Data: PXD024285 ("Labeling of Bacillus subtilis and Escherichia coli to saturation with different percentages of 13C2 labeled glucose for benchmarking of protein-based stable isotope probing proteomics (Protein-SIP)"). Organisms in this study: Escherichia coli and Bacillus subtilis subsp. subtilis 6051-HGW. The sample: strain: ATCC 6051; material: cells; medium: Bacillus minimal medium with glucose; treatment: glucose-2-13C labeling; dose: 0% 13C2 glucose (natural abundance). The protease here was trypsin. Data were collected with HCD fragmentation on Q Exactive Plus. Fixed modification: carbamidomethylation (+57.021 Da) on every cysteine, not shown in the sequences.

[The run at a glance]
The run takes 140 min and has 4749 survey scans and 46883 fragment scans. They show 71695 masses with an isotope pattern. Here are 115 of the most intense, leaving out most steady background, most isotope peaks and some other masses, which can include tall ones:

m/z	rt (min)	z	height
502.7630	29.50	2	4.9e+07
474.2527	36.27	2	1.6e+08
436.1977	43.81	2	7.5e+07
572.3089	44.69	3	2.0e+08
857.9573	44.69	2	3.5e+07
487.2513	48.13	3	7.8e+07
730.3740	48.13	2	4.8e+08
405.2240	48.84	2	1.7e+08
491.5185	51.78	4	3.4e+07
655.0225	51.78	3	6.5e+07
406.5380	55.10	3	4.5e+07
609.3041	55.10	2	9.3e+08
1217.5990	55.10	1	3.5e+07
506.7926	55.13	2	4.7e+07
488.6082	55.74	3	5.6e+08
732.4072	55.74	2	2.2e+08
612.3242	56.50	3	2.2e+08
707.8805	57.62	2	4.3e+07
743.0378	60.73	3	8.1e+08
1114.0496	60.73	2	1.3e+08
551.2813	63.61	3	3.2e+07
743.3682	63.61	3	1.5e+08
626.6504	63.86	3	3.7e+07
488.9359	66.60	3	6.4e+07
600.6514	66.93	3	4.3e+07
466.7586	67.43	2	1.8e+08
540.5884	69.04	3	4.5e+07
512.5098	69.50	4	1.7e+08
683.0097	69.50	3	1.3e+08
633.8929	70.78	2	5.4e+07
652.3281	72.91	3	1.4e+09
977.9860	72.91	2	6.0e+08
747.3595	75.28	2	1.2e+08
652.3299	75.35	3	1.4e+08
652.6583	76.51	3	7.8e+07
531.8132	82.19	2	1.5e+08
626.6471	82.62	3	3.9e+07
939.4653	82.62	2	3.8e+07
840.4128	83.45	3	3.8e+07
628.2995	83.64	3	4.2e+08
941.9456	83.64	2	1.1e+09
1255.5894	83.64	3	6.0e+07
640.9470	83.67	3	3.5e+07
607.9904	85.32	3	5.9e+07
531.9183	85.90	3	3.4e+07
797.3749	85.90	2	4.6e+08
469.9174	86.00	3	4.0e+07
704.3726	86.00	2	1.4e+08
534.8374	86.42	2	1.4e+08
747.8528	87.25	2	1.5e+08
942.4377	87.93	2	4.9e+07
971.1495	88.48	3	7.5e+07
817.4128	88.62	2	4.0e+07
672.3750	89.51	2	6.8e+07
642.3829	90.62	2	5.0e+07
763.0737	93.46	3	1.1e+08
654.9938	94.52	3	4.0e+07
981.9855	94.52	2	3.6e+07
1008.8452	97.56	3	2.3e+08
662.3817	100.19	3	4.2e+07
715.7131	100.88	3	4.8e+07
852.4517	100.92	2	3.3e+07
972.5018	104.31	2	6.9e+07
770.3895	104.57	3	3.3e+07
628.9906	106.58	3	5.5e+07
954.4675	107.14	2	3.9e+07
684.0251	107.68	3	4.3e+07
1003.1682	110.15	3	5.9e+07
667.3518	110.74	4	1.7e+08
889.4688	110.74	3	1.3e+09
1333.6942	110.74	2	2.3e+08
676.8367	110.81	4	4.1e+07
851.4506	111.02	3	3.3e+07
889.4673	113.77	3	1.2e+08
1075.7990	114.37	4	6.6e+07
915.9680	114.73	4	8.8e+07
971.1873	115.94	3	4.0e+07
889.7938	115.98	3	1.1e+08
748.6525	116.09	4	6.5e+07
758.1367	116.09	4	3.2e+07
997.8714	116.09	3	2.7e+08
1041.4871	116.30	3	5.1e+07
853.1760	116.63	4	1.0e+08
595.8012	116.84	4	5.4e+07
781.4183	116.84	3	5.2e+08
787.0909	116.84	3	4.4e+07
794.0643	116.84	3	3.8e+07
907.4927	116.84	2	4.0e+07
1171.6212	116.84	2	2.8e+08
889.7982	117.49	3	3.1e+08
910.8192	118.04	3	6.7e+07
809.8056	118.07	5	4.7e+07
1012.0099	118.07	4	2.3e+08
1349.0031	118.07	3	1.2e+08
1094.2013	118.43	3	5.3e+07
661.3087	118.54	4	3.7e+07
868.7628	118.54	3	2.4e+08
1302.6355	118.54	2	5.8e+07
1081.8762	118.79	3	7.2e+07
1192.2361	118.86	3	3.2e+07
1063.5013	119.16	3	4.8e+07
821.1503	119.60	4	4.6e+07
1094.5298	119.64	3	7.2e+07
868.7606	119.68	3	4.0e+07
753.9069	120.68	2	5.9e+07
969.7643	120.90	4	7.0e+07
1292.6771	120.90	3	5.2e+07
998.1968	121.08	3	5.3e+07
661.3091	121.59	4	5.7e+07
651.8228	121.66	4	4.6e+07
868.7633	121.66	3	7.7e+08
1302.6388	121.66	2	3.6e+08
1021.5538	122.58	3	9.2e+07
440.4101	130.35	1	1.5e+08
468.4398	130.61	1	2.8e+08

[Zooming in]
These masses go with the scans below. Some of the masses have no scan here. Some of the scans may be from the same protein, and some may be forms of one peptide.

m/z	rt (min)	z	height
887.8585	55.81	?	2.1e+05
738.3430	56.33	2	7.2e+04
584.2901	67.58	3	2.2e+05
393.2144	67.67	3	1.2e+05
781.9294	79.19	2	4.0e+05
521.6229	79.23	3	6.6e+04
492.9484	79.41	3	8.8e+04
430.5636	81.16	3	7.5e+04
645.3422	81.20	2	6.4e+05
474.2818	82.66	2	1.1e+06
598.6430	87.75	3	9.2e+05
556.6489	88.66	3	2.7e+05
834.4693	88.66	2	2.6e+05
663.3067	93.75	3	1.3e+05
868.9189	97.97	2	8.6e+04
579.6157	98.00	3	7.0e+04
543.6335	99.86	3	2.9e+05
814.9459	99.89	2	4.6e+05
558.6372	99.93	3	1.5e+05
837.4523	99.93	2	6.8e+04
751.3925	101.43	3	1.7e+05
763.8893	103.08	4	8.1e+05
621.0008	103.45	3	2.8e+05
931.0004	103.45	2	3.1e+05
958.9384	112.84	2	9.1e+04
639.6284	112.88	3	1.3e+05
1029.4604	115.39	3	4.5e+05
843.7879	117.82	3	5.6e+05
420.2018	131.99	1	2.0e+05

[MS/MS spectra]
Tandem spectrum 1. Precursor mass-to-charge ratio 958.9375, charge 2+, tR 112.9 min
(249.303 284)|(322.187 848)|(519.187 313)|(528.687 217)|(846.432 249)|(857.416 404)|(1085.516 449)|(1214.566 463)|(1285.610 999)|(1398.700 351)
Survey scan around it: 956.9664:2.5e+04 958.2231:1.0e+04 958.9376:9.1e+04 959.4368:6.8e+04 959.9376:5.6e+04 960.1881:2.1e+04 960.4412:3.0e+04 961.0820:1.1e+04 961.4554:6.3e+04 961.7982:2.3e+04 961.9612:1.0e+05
Labelled peaks:
y2: 322.187
b5: 519.187
y7: 857.416
y9: 1085.516
y10: 1214.566
y11: 1285.610
y12: 1398.700
What it could be:
1. NDTGMLAEVEGYVTDFR	probable, 90%
Protein: Flagellar secretion chaperone FliS (fliS, P39739)

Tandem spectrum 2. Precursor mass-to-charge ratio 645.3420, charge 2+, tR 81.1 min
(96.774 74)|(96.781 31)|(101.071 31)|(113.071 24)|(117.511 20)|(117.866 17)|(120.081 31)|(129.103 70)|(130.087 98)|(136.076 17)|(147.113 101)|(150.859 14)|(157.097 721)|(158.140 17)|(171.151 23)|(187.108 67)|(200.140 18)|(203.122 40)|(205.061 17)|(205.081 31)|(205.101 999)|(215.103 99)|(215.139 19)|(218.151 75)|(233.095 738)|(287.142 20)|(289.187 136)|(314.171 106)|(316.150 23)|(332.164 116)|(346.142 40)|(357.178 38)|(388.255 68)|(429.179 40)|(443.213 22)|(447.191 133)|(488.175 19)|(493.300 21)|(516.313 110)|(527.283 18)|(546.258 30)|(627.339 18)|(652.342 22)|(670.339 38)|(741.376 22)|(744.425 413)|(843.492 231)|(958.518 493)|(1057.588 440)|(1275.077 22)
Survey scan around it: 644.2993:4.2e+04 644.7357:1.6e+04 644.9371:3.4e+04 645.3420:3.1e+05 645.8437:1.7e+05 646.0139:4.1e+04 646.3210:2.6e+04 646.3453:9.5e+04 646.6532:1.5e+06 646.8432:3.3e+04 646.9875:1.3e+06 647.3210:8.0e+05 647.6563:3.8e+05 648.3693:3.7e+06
Labelled peaks:
imm Q: 101.071
y1-H2O: 129.103
y1-NH3: 130.087
y1: 147.113
internal VD-CO: 187.108
y2-H2O: 200.140
a2: 205.101
internal VD: 215.103
y2: 218.151
b2: 233.095
y3: 289.187
internal VDV: 314.171
b3: 332.164
internal MVD: 346.142
internal VEQ: 357.178
y4: 388.255
b4-H2O: 429.179
internal DVVE: 443.213
b4: 447.191
y5: 516.313
b5: 546.258
y7: 744.425
y8: 843.492
y9: 958.518
y10: 1057.588
What it could be:
1. TMVDVVEQVAAK	secure, 99%
Protein: Imidazole glycerol phosphate synthase subunit HisF (hisF, O34727)

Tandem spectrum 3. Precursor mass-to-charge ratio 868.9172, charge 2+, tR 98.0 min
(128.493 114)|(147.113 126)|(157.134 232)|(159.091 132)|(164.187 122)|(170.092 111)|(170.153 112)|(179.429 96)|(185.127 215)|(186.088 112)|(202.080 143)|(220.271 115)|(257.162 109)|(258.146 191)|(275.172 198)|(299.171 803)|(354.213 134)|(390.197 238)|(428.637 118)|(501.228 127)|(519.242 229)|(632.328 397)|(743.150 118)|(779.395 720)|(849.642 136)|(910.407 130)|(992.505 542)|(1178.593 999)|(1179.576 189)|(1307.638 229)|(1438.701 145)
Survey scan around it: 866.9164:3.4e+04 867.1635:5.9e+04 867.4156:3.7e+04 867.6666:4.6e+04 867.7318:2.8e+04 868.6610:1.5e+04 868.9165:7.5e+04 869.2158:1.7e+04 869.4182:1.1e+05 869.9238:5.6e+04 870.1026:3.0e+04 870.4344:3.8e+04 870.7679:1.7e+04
Labelled peaks:
y1: 147.113
a2: 157.134
imm W: 159.091
b2: 185.127
internal AN: 186.088
y2-H2O: 257.162
y2-NH3: 258.146
y2: 275.172
b3: 299.171
y3: 390.197
y4-H2O: 501.228
y4: 519.242
y5: 632.328
y6: 779.395
y8: 992.505
y9: 1178.593
y10: 1307.638
What it could be:
1. LANMEWNVFLEDQK	secure, 99%
Protein: Dipeptide-binding protein DppE (dppE, P26906)

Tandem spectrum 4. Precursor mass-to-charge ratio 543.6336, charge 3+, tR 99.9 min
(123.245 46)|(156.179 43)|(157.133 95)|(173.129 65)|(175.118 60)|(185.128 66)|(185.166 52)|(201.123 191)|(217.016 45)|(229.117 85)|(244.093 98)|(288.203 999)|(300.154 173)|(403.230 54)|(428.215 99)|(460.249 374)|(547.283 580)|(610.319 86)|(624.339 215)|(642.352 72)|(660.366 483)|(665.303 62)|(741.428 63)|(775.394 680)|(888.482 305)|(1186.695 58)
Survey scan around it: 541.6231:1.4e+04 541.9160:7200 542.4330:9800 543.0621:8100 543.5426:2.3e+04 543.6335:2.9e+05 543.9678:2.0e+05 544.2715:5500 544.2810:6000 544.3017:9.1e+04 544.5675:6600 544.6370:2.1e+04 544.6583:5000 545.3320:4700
Labelled peaks:
a2: 157.133
internal TV-CO: 173.129
y1: 175.118
b2: 185.128
internal TV: 201.123
internal ID: 229.117
internal DAG: 244.093
y2: 288.203
b3: 300.154
y3: 403.230
b5: 428.215
y4: 460.249
y5: 547.283
b7-H2O: 624.339
b7: 642.352
y6: 660.366
y7: 775.394
y8: 888.482
What it could be:
1. LADAGITVIDLSGDLR	secure, 99%
Protein: N-acetyl-gamma-glutamyl-phosphate reductase (argC, P23715)

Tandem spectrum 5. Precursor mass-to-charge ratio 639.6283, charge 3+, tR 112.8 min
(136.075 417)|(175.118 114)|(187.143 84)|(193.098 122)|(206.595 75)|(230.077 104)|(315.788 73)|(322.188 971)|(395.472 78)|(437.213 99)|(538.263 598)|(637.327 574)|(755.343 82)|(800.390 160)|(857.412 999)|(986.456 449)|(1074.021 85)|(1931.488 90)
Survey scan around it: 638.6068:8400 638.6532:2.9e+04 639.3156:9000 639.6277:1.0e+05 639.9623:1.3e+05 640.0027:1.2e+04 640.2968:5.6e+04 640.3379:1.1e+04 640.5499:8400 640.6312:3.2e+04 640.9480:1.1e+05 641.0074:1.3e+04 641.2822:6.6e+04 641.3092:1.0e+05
Labelled peaks:
imm Y: 136.075
y1: 175.118
b2: 230.077
y2: 322.188
y3: 437.213
y4: 538.263
y5: 637.327
y6: 800.390
y7: 857.412
y8: 986.456
What it could be:
1. NDTGMLAEVEGYVTDFR	secure, 99%
Protein: Flagellar secretion chaperone FliS (fliS, P39739)

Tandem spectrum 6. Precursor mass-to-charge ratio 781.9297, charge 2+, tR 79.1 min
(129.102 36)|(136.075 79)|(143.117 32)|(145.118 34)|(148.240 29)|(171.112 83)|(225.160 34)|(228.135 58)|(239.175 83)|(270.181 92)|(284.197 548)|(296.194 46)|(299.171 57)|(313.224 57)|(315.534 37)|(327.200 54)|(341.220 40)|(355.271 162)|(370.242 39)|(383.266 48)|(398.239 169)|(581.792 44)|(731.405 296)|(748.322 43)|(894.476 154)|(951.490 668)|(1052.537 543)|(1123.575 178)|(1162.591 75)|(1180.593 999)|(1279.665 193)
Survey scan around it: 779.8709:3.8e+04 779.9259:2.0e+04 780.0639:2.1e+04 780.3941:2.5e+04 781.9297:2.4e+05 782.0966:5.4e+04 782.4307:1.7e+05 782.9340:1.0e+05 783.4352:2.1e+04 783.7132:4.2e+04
Labelled peaks:
imm Y: 136.075
a2: 143.117
b2: 171.112
internal VGA: 228.135
internal GIV: 270.181
b3: 284.197
internal GIVG: 327.200
internal IVGA: 341.220
a4: 355.271
y3-NH3: 370.242
b4: 383.266
y12-H2O²⁺: 581.792
y7: 731.405
y8: 894.476
y9: 951.490
y10: 1052.537
y11: 1123.575
y12-H2O: 1162.591
y12: 1180.593
y13: 1279.665
What it could be:
1. IGIVGATGYGGTELVR	secure, 99%
Protein: N-acetyl-gamma-glutamyl-phosphate reductase (argC, P23715)

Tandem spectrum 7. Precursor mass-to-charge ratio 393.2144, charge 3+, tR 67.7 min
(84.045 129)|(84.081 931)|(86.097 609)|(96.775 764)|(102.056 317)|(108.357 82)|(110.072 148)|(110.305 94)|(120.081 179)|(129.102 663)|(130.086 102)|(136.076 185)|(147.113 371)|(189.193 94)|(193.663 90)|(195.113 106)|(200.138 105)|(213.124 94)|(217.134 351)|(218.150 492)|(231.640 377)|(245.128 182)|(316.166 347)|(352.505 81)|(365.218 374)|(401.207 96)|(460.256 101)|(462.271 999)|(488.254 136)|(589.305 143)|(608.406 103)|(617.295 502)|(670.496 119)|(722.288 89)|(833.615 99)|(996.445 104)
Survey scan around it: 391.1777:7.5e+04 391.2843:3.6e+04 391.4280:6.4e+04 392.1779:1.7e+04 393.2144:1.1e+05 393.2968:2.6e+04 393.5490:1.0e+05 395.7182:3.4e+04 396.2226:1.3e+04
Labelled peaks:
imm E-H2O: 84.045
imm K-NH3: 84.081
imm L/I: 86.097
imm E: 102.056
imm F: 120.081
y1-H2O: 129.102
y1-NH3: 130.086
y1: 147.113
y2-H2O: 200.138
internal PF-CO: 217.134
y2: 218.150
y4²⁺: 231.640
internal PF: 245.128
internal PFA: 316.166
y3: 365.218
a4: 460.256
y4: 462.271
b4: 488.254
a5: 589.305
b5: 617.295
What it could be:
1. KIDMEVPFAK	secure, 99%
Protein: CheY-P phosphatase CheC (cheC, P40403)

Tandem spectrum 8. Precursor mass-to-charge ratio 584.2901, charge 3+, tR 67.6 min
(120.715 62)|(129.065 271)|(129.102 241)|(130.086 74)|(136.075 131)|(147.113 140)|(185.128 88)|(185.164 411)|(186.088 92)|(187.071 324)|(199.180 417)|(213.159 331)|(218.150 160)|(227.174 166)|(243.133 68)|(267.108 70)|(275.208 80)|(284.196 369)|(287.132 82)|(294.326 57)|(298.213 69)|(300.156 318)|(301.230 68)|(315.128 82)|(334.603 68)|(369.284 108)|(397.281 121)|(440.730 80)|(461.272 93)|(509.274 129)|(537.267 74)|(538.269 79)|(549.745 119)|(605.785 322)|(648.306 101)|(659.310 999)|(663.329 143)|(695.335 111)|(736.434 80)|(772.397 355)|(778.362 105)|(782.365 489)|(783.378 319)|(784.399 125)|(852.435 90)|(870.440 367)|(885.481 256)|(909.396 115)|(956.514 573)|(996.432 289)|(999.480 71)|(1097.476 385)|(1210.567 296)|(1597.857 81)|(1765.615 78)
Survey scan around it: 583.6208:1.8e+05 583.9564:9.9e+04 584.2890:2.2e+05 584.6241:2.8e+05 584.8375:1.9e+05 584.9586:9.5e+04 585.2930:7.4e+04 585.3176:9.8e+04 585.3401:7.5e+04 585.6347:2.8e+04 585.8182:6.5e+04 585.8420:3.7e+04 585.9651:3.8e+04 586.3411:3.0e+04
Labelled peaks:
b2: 129.065
y1-H2O: 129.102
y1-NH3: 130.086
y1: 147.113
b3: 186.088
y2: 275.208
internal GEI: 300.156
b4: 315.128
y4: 461.272
y11²⁺: 605.785
y6: 663.329
y7: 778.362
y8: 909.396
y9: 996.432
y10: 1097.476
y11: 1210.567
What it could be:
1. GAGEILLTSMDSDGEKK	secure, 99%
Protein: Imidazole glycerol phosphate synthase subunit HisF (hisF, O34727)
Another precursor seems to contribute: VLAIIPSNGER, charge 2, m/z 584.84; its peaks: b2 213.159, b3 284.196, b4 397.281, y6 659.310, y7 772.397, y8 885.481, y9 956.514

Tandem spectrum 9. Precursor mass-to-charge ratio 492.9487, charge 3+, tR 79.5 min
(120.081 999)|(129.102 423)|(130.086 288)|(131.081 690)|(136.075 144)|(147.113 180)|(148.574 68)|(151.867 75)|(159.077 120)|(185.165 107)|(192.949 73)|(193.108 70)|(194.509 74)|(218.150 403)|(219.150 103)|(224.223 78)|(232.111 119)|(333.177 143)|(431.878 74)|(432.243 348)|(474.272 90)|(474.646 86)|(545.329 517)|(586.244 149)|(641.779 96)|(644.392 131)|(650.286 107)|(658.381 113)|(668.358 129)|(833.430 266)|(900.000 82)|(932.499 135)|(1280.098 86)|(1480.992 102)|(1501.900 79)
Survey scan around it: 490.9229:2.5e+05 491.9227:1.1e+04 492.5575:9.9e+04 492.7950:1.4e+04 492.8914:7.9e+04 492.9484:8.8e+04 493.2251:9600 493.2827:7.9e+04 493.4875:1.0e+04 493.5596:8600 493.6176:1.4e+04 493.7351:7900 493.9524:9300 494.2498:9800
Labelled peaks:
imm F: 120.081
y1-H2O: 129.102
y1-NH3: 130.086
y1: 147.113
y2: 218.150
y3: 333.177
y4: 432.243
y5: 545.329
y6: 644.392
b6-H2O: 668.358
b7: 833.430
b8: 932.499
What it could be:
1. KLLDESFVIVDAK	secure, 99%
Protein: N-acetyl-gamma-glutamyl-phosphate reductase (argC, P23715)

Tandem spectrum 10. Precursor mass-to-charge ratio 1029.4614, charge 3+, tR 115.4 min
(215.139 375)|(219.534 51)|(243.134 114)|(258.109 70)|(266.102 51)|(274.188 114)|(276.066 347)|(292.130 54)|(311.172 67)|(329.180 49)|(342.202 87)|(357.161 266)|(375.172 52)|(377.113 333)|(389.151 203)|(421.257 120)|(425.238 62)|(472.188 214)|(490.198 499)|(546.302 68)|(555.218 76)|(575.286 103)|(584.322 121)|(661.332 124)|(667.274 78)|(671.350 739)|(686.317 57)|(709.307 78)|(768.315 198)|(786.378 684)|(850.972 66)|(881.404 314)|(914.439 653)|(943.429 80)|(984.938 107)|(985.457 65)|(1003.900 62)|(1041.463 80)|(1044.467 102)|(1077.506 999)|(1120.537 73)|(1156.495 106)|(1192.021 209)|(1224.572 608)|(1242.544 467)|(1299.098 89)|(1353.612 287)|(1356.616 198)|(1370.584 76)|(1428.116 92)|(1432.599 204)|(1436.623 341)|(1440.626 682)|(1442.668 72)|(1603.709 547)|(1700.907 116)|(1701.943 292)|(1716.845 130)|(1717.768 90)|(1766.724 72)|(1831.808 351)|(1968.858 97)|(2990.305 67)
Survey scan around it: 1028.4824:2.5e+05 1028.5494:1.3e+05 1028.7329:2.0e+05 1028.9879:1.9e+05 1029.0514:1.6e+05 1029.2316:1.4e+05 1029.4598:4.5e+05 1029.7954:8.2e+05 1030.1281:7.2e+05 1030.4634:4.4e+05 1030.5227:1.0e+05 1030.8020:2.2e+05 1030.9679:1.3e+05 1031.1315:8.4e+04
Labelled peaks:
b2: 215.139
y2: 274.188
internal CD: 276.066
internal YQ: 292.130
b3-H2O: 357.161
b3: 375.172
internal TCD: 377.113
internal CDL: 389.151
y3: 421.257
b4-H2O: 472.188
b4: 490.198
y4: 584.322
y5: 671.350
b6-H2O: 686.317
y6: 786.378
y7: 914.439
y15²⁺: 984.938
y16²⁺: 1041.463
y8: 1077.506
y18²⁺: 1156.495
y19²⁺: 1192.021
y9: 1224.572
y20²⁺: 1242.544
y21²⁺: 1299.098
y10: 1353.612
y22²⁺: 1356.616
b12: 1370.584
y23-NH3²⁺: 1428.116
y23²⁺: 1436.623
y11: 1440.626
y12: 1603.709
y14: 1831.808
y15: 1968.858
What it could be:
1. LTCDLTADDLHDLYSEFYQDSYFVR	secure, 99%
Protein: N-acetyl-gamma-glutamyl-phosphate reductase (argC, P23715)

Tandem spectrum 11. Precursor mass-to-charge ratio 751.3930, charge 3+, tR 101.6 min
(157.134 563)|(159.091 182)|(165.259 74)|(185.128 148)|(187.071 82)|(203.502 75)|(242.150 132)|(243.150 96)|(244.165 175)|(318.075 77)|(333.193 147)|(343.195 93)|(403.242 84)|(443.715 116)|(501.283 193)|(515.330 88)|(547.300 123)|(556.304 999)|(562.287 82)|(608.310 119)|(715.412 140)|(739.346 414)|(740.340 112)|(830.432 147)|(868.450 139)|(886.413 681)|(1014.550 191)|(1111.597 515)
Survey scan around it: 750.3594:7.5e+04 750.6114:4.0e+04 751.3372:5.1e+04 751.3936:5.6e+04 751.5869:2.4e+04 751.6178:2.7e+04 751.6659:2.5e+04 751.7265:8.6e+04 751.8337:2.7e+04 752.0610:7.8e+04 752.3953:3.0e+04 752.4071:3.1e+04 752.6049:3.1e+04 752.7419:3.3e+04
Labelled peaks:
internal LA-CO: 157.134
internal LA: 185.128
y2: 244.165
b7²⁺: 443.715
y11-H2O²⁺: 547.300
y11²⁺: 556.304
b10-H2O²⁺: 562.287
b5: 608.310
b6: 739.346
b7: 886.413
y10: 1014.550
y11: 1111.597
What it could be:
1. HEIDIMFLAAPPGVSSELTPK	probable, 90%
Protein: N-acetyl-gamma-glutamyl-phosphate reductase (argC, P23715)

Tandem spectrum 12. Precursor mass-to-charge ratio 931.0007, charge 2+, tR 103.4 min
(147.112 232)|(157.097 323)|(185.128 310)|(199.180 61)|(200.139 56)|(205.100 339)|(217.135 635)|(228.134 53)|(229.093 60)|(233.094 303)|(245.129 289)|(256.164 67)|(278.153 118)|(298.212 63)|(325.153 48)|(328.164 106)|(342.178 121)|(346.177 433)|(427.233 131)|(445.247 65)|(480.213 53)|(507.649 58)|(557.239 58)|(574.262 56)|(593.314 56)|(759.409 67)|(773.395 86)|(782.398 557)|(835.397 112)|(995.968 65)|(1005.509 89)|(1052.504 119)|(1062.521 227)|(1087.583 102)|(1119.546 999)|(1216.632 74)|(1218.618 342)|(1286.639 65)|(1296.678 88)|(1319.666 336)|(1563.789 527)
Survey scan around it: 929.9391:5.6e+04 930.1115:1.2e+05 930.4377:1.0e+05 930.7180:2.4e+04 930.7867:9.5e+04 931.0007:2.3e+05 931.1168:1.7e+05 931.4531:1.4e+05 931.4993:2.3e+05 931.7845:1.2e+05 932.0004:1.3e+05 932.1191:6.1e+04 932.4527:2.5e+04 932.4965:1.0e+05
Labelled peaks:
y1: 147.112
internal VG: 157.097
b2: 185.128
internal IN-CO: 200.139
internal PF-CO: 217.135
internal IN: 228.134
internal PF: 245.129
y2: 278.153
b3: 298.212
internal PFT-H2O: 328.164
internal GGIN: 342.178
internal PFT: 346.177
internal PFTV: 445.247
y4: 480.213
y15-H2O²⁺: 773.395
y15²⁺: 782.398
y7: 835.397
y9: 1005.509
y10: 1062.521
y11: 1119.546
y12: 1218.618
y13: 1319.666
y15: 1563.789
What it could be:
1. LAIPFTVGGGINQLSDMK	secure, 99%
Protein: Imidazole glycerol phosphate synthase subunit HisF (hisF, O34727)

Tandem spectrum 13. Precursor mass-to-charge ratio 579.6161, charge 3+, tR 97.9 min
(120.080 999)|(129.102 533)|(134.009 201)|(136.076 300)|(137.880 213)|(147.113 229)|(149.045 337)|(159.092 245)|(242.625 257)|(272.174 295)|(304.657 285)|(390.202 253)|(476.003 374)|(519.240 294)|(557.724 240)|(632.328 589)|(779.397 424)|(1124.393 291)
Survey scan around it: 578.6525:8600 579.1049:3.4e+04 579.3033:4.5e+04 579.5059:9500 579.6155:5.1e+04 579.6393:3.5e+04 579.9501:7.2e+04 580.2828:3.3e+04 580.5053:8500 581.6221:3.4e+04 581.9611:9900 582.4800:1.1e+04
The same neutral mass as scan 3, at another charge and at about the same time. Recurring here: scan 3's y1, y3, y4, y5 and y6.
Labelled peaks:
imm F: 120.080
y1-H2O: 129.102
y1: 147.113
imm W: 159.092
y3: 390.202
y4: 519.240
y5: 632.328
y6: 779.397
What it could be:
1. LANMEWNVFLEDQK	probable, 90%
Protein: Dipeptide-binding protein DppE (dppE, P26906)

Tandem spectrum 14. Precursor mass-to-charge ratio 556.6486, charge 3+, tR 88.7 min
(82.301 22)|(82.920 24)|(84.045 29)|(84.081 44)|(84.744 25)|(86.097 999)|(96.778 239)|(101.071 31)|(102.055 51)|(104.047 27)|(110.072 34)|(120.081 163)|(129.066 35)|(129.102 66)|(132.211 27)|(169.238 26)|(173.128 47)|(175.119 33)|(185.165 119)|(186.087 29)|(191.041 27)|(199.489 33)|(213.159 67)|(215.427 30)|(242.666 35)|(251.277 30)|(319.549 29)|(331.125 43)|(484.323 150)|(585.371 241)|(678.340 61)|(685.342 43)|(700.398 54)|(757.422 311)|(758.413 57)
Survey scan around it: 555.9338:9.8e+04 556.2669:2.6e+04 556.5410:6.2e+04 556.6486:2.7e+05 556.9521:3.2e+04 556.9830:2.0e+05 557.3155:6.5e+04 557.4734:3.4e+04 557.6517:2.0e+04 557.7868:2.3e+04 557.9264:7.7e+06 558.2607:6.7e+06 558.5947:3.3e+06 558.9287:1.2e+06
Labelled peaks:
imm L/I: 86.097
y1: 175.119
a2: 185.165
internal AN: 186.087
b2: 213.159
y4²⁺: 242.666
y4: 484.323
y5: 585.371
b7: 685.342
y6: 700.398
y7: 757.422
What it could be:
1. IVANTADLIGDTPLVR	probable, 90%
Protein: Probable cysteine synthase (ytkP, O34476)

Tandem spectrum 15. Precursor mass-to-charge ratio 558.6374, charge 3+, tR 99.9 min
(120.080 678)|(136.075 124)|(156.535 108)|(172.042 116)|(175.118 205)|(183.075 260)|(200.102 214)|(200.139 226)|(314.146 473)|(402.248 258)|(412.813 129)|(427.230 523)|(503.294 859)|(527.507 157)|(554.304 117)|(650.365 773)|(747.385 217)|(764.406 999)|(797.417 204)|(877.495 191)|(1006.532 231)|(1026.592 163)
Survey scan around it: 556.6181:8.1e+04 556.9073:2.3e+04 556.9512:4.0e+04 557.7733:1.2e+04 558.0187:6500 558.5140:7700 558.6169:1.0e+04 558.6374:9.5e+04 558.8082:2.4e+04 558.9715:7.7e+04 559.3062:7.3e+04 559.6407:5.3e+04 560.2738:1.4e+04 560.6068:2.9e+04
Labelled peaks:
imm F: 120.080
y1: 175.118
b2-NH3: 183.075
b2: 200.102
b3: 314.146
y3: 402.248
b4: 427.230
y4: 503.294
y5: 650.365
y6-NH3: 747.385
y6: 764.406
b7: 797.417
y7: 877.495
y8: 1006.532
What it could be:
1. AQNIIQELNFTLNR	secure, 99%
Protein: Flagellar secretion chaperone FliS (fliS, P39739)

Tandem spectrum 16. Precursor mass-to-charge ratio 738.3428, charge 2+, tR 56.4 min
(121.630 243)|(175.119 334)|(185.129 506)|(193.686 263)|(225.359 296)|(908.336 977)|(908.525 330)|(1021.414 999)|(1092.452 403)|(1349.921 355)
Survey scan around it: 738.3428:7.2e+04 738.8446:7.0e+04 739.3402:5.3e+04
Labelled peaks:
y1: 175.119
b2: 185.129
y7: 908.336
y8: 1021.414
y9: 1092.452
What it could be:
1. LAAQAIENDDMER	probable, 90%
Protein: Flagellar secretion chaperone FliS (fliS, P39739)

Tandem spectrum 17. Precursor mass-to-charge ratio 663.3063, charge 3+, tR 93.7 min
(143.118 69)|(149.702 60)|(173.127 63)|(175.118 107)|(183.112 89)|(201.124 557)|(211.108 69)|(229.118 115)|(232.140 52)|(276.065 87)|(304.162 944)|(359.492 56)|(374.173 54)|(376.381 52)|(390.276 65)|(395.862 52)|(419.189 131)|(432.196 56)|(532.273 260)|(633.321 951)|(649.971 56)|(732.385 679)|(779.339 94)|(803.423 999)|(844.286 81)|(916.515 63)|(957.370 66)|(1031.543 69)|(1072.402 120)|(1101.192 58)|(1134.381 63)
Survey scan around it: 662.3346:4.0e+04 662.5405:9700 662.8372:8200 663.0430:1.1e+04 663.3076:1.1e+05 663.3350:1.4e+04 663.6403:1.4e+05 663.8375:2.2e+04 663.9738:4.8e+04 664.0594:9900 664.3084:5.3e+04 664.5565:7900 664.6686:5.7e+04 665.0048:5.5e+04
Labelled peaks:
y1: 175.118
a2: 201.124
b2-H2O: 211.108
b2: 229.118
internal CD: 276.065
y2: 304.162
b3-H2O: 374.173
y3: 419.189
y4: 532.273
y5: 633.321
y6: 732.385
b7-H2O: 779.339
y7: 803.423
y8: 916.515
b8: 957.370
y9: 1031.543
b9: 1072.402
What it could be:
1. EVYGSNFCDIAVTLDER	secure, 99%
Protein: N-acetyl-gamma-glutamyl-phosphate reductase (argC, P23715)

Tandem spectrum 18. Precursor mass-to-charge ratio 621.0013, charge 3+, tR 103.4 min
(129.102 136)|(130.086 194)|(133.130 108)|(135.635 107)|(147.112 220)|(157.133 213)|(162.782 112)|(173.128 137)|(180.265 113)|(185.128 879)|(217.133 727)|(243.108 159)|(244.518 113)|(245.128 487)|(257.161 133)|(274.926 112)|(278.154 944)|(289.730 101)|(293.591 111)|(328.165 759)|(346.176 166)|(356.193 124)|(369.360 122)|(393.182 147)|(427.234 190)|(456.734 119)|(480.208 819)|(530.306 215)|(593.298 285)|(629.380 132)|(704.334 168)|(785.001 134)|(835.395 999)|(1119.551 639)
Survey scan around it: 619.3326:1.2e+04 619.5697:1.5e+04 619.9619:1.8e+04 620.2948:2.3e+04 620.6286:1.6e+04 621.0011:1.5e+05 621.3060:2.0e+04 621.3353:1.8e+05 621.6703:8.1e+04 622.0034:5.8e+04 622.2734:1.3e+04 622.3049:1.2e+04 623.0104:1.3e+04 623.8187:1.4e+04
The same neutral mass as scan 12, at another charge and at about the same time. The peaks in common include scan 12's b2, y1, y2, y4, y7 and y11.
Labelled peaks:
y1-H2O: 129.102
y1-NH3: 130.086
y1: 147.112
a2: 157.133
b2: 185.128
internal PF-CO: 217.133
internal NQ: 243.108
internal PF: 245.128
y2: 278.154
internal PFT-H2O: 328.165
internal PFT: 346.176
internal INQ: 356.193
y3: 393.182
y4: 480.208
y5: 593.298
y6-NH3: 704.334
y7: 835.395
y11: 1119.551
What it could be:
1. LAIPFTVGGGINQLSDMK	probable, 90%
Protein: Imidazole glycerol phosphate synthase subunit HisF (hisF, O34727)

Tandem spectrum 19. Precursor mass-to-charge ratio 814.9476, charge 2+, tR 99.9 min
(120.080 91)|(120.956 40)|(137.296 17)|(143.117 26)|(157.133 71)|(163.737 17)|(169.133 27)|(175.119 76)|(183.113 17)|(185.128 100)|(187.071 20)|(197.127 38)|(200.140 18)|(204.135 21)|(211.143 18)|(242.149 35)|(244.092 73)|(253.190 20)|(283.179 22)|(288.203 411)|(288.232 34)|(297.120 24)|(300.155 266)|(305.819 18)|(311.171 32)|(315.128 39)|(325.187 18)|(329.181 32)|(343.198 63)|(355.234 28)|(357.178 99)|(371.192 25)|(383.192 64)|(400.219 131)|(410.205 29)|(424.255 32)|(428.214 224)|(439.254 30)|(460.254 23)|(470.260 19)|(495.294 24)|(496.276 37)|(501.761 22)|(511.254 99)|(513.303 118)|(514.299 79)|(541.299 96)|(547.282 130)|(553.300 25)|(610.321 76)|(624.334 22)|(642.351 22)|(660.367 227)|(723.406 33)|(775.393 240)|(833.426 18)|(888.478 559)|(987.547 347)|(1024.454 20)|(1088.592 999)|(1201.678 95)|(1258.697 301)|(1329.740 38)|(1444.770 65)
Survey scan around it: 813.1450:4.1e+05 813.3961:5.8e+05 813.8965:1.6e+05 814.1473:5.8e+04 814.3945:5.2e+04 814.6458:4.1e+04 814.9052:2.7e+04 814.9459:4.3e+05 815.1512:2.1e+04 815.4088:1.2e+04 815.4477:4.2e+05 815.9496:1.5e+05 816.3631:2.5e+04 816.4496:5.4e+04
The same neutral mass as scan 4, in a different charge state and at about the same time. Shared peaks include that scan's b7, y1, y2, y4, y5, y6, y7 and y8.
Labelled peaks:
a2: 157.133
y1: 175.119
b2: 185.128
internal AD: 187.071
internal AGI: 242.149
internal DAG: 244.092
y2: 288.203
b3: 300.155
internal ADAG: 315.128
a4: 343.198
internal DAGI: 357.178
b4: 371.192
a5: 400.219
b5-H2O: 410.205
b5: 428.214
y4: 460.254
a6: 513.303
b6: 541.299
y5: 547.282
b7-H2O: 624.334
b7: 642.351
y6: 660.367
b8-H2O: 723.406
y7: 775.393
y8: 888.478
y9: 987.547
y10: 1088.592
y11: 1201.678
y12: 1258.697
y13: 1329.740
y14: 1444.770
What it could be:
1. LADAGITVIDLSGDLR	secure, 99%
Protein: N-acetyl-gamma-glutamyl-phosphate reductase (argC, P23715)

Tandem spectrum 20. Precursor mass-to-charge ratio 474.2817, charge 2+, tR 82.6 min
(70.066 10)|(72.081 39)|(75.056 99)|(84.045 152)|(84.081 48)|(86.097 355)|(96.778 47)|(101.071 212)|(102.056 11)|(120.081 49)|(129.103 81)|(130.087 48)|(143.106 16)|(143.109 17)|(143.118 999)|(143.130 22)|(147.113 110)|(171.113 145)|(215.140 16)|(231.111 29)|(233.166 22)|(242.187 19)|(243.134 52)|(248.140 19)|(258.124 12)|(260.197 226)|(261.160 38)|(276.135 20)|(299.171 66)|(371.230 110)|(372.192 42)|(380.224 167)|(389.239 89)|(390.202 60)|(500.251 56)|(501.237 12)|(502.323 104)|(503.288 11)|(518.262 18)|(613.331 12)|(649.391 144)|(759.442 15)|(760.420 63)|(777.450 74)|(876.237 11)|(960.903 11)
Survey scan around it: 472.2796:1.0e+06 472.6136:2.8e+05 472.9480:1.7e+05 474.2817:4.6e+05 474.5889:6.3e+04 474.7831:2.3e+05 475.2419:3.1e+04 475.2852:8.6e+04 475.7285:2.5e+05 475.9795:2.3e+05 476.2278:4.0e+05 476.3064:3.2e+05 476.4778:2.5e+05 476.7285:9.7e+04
Labelled peaks:
imm E-H2O: 84.045
imm K-NH3: 84.081
imm L/I: 86.097
imm Q: 101.071
imm E: 102.056
imm F: 120.081
y1-H2O: 129.103
y1-NH3: 130.087
a2: 143.118
y1: 147.113
b2: 171.113
internal LE-CO: 215.140
internal FL-CO: 233.166
y2-H2O: 242.187
internal LE: 243.134
internal QF-CO: 248.140
y2: 260.197
internal FL: 261.160
internal QF: 276.135
b3: 299.171
y3-H2O: 371.230
internal FLE-H2O: 372.192
y6-H2O²⁺: 380.224
y3: 389.239
internal FLE: 390.202
y4: 502.323
internal FLEL: 503.288
internal QFLE: 518.262
y5: 649.391
y6-H2O: 759.442
y6-NH3: 760.420
y6: 777.450
What it could be:
1. GIQFLELK	secure, 99%
Protein: Imidazole glycerol phosphate synthase subunit HisF (hisF, O34727)

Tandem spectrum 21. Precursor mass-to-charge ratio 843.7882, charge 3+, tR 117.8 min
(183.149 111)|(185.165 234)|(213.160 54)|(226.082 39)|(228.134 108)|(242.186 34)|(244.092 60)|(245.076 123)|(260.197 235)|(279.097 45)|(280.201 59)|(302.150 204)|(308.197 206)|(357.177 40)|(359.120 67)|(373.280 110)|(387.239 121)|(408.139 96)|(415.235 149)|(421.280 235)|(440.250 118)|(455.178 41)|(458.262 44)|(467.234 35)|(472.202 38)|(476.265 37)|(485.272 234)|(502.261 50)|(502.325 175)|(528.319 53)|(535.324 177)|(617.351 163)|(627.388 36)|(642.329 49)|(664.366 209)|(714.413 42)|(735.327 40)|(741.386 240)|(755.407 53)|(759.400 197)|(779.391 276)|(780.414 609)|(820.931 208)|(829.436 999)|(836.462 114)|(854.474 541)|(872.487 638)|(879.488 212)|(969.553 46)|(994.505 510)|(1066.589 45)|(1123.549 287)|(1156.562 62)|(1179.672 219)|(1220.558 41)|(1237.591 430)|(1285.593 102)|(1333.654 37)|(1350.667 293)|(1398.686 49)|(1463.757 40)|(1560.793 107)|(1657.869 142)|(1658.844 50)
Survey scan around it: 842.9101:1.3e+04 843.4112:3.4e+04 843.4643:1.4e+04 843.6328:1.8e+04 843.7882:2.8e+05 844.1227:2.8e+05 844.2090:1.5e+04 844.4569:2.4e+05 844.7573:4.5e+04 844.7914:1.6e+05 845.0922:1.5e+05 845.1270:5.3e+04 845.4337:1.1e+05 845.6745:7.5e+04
Labelled peaks:
a2: 185.165
b2: 213.160
internal NE-H2O: 226.082
internal LN: 228.134
a3: 242.186
internal NE: 244.092
internal ED: 245.076
y2: 260.197
internal YD: 279.097
internal PGF: 302.150
internal IPP: 308.197
internal LNE: 357.177
internal NED: 359.120
y3: 373.280
internal YDE: 408.139
internal PGFI: 415.235
internal IPPI: 421.280
y7²⁺: 440.250
b5: 458.262
internal LNED: 472.202
y4: 502.325
internal PPILN: 535.324
y5: 617.351
internal PPILNE: 664.366
b8-H2O: 741.386
b8: 759.400
y6: 780.414
y14-NH3²⁺: 820.931
y14²⁺: 829.436
b9-H2O: 854.474
b9: 872.487
y7: 879.488
b10: 969.553
y8: 994.505
b11: 1066.589
y9: 1123.549
b12: 1179.672
y10-NH3: 1220.558
y10: 1237.591
y11-NH3: 1333.654
y11: 1350.667
y12: 1463.757
y13: 1560.793
y14: 1657.869
What it could be:
1. LVGTSPGFIPPILNEDVYDEIIK	secure, 99%
Protein: Probable cysteine synthase (ytkP, O34476)

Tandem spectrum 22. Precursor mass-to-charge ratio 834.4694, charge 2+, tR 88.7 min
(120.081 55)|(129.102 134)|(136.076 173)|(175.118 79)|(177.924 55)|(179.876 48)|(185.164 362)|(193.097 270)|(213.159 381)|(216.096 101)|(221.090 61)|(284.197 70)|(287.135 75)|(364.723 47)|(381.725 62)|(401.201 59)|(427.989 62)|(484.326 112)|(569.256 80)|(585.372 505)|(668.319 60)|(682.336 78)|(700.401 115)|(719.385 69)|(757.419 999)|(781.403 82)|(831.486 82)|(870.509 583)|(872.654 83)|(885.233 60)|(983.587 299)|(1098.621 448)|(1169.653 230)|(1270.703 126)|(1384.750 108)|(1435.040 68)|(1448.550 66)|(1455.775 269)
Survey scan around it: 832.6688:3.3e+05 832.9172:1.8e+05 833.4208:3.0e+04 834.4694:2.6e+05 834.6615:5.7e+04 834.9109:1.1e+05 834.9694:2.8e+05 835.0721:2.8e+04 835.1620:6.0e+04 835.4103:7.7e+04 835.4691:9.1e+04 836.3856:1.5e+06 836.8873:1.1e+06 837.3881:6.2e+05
The same neutral mass as scan 14, in a different charge state and at about the same time. The peaks in common include that scan's b2, y1, y4, y5, y6 and y7.
Labelled peaks:
y1: 175.118
a2: 185.164
b2: 213.159
internal NT: 216.096
b3: 284.197
internal ANT: 287.135
internal TADL: 401.201
y4: 484.326
y5: 585.372
b7-NH3: 668.319
y6: 700.401
y14-H2O²⁺: 719.385
y7: 757.419
b8-NH3: 781.403
y8: 870.509
y9: 983.587
y10: 1098.621
y11: 1169.653
y12: 1270.703
y13: 1384.750
y14: 1455.775
What it could be:
1. IVANTADLIGDTPLVR	secure, 99%
Protein: Probable cysteine synthase (ytkP, O34476)

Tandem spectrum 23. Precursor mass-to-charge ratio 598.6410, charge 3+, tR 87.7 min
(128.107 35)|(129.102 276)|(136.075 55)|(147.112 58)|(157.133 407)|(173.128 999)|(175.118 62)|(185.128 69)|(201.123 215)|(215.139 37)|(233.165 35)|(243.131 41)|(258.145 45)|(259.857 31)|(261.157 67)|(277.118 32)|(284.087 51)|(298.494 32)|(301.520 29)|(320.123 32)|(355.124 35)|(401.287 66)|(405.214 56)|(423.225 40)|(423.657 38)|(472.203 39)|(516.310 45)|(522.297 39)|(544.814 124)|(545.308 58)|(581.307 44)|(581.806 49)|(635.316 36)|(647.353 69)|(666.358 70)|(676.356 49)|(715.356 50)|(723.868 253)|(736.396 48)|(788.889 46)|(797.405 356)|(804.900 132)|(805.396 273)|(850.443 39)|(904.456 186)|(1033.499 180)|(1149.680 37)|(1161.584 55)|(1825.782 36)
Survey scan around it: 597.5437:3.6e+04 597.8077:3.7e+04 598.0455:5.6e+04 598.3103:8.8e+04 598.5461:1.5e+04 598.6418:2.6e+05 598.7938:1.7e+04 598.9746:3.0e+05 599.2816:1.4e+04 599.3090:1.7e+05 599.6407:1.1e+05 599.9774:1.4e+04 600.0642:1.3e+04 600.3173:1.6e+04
Labelled peaks:
a2: 173.128
y1: 175.118
b2: 201.123
internal KE: 258.145
internal FN(+0.98)G: 320.123
y3: 401.287
y4: 516.310
y9²⁺: 581.307
y9²⁺ M+1: 581.806
y5: 647.353
y11²⁺: 666.358
y12-NH3²⁺: 715.356
y12²⁺: 723.868
y13-NH3²⁺: 788.889
y13²⁺: 797.405
y7: 904.456
y8: 1033.499
y9: 1161.584
What it could be:
1. SIFN(+0.98)GIKEEQMDILR	probable, 90%
Protein: CheY-P phosphatase CheC (cheC, P40403)

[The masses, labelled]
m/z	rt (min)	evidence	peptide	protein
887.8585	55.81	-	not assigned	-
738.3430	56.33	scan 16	LAAQAIENDDMER	fliS
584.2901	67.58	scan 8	GAGEILLTSMDSDGEKK	hisF
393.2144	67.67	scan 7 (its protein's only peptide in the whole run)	KIDMEVPFAK	cheC (rests on one peptide)
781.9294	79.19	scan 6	IGIVGATGYGGTELVR	argC
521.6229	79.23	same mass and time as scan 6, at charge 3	IGIVGATGYGGTELVR	argC
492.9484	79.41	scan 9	KLLDESFVIVDAK	argC
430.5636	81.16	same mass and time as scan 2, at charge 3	TMVDVVEQVAAK	hisF
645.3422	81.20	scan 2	TMVDVVEQVAAK	hisF
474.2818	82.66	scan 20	GIQFLELK	hisF
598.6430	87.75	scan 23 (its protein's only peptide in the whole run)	SIFN(+0.98)GIKEEQMDILR	cheC (rests on one peptide)
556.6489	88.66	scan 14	IVANTADLIGDTPLVR	ytkP
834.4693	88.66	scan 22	IVANTADLIGDTPLVR	ytkP
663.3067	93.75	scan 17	EVYGSNFCDIAVTLDER	argC
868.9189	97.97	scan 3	LANMEWNVFLEDQK	dppE
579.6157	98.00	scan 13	LANMEWNVFLEDQK	dppE
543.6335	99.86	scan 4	LADAGITVIDLSGDLR	argC
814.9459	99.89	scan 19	LADAGITVIDLSGDLR	argC
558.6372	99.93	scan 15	AQNIIQELNFTLNR	fliS
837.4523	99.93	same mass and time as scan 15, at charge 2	AQNIIQELNFTLNR	fliS
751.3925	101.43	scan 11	HEIDIMFLAAPPGVSSELTPK	argC
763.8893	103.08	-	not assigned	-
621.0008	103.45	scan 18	LAIPFTVGGGINQLSDMK	hisF
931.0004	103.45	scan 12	LAIPFTVGGGINQLSDMK	hisF
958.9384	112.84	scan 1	NDTGMLAEVEGYVTDFR	fliS
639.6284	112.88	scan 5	NDTGMLAEVEGYVTDFR	fliS
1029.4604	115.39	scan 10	LTCDLTADDLHDLYSEFYQDSYFVR	argC
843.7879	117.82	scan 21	LVGTSPGFIPPILNEDVYDEIIK	ytkP
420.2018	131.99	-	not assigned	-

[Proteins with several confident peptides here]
- Scans 1, 5, 15 and 16: 3 peptides of Flagellar secretion chaperone FliS (fliS, P39739). These scans cover residues 37-49, 57-70 and 96-112 of its 133 residues.
- Scans 2, 8, 12, 18 and 20: 4 peptides of Imidazole glycerol phosphate synthase subunit HisF (hisF, O34727). These scans cover residues 20-27, 61-90 and 166-182 of its 252 residues.
- Scans 4, 6, 9, 10, 11, 17 and 19: 6 peptides of N-acetyl-gamma-glutamyl-phosphate reductase (argC, P23715). These scans cover residues 3-18, 66-102, 165-177, 249-273 and 285-301 of its 345 residues.
- Scans 7 and 23: 2 peptides of CheY-P phosphatase CheC (cheC, P40403). These scans cover residues 2-16 and 37-46 of its 209 residues.
- Scans 14, 21 and 22: 2 peptides of Probable cysteine synthase (ytkP, O34476). These scans cover residues 4-19 and 224-246 of its 311 residues.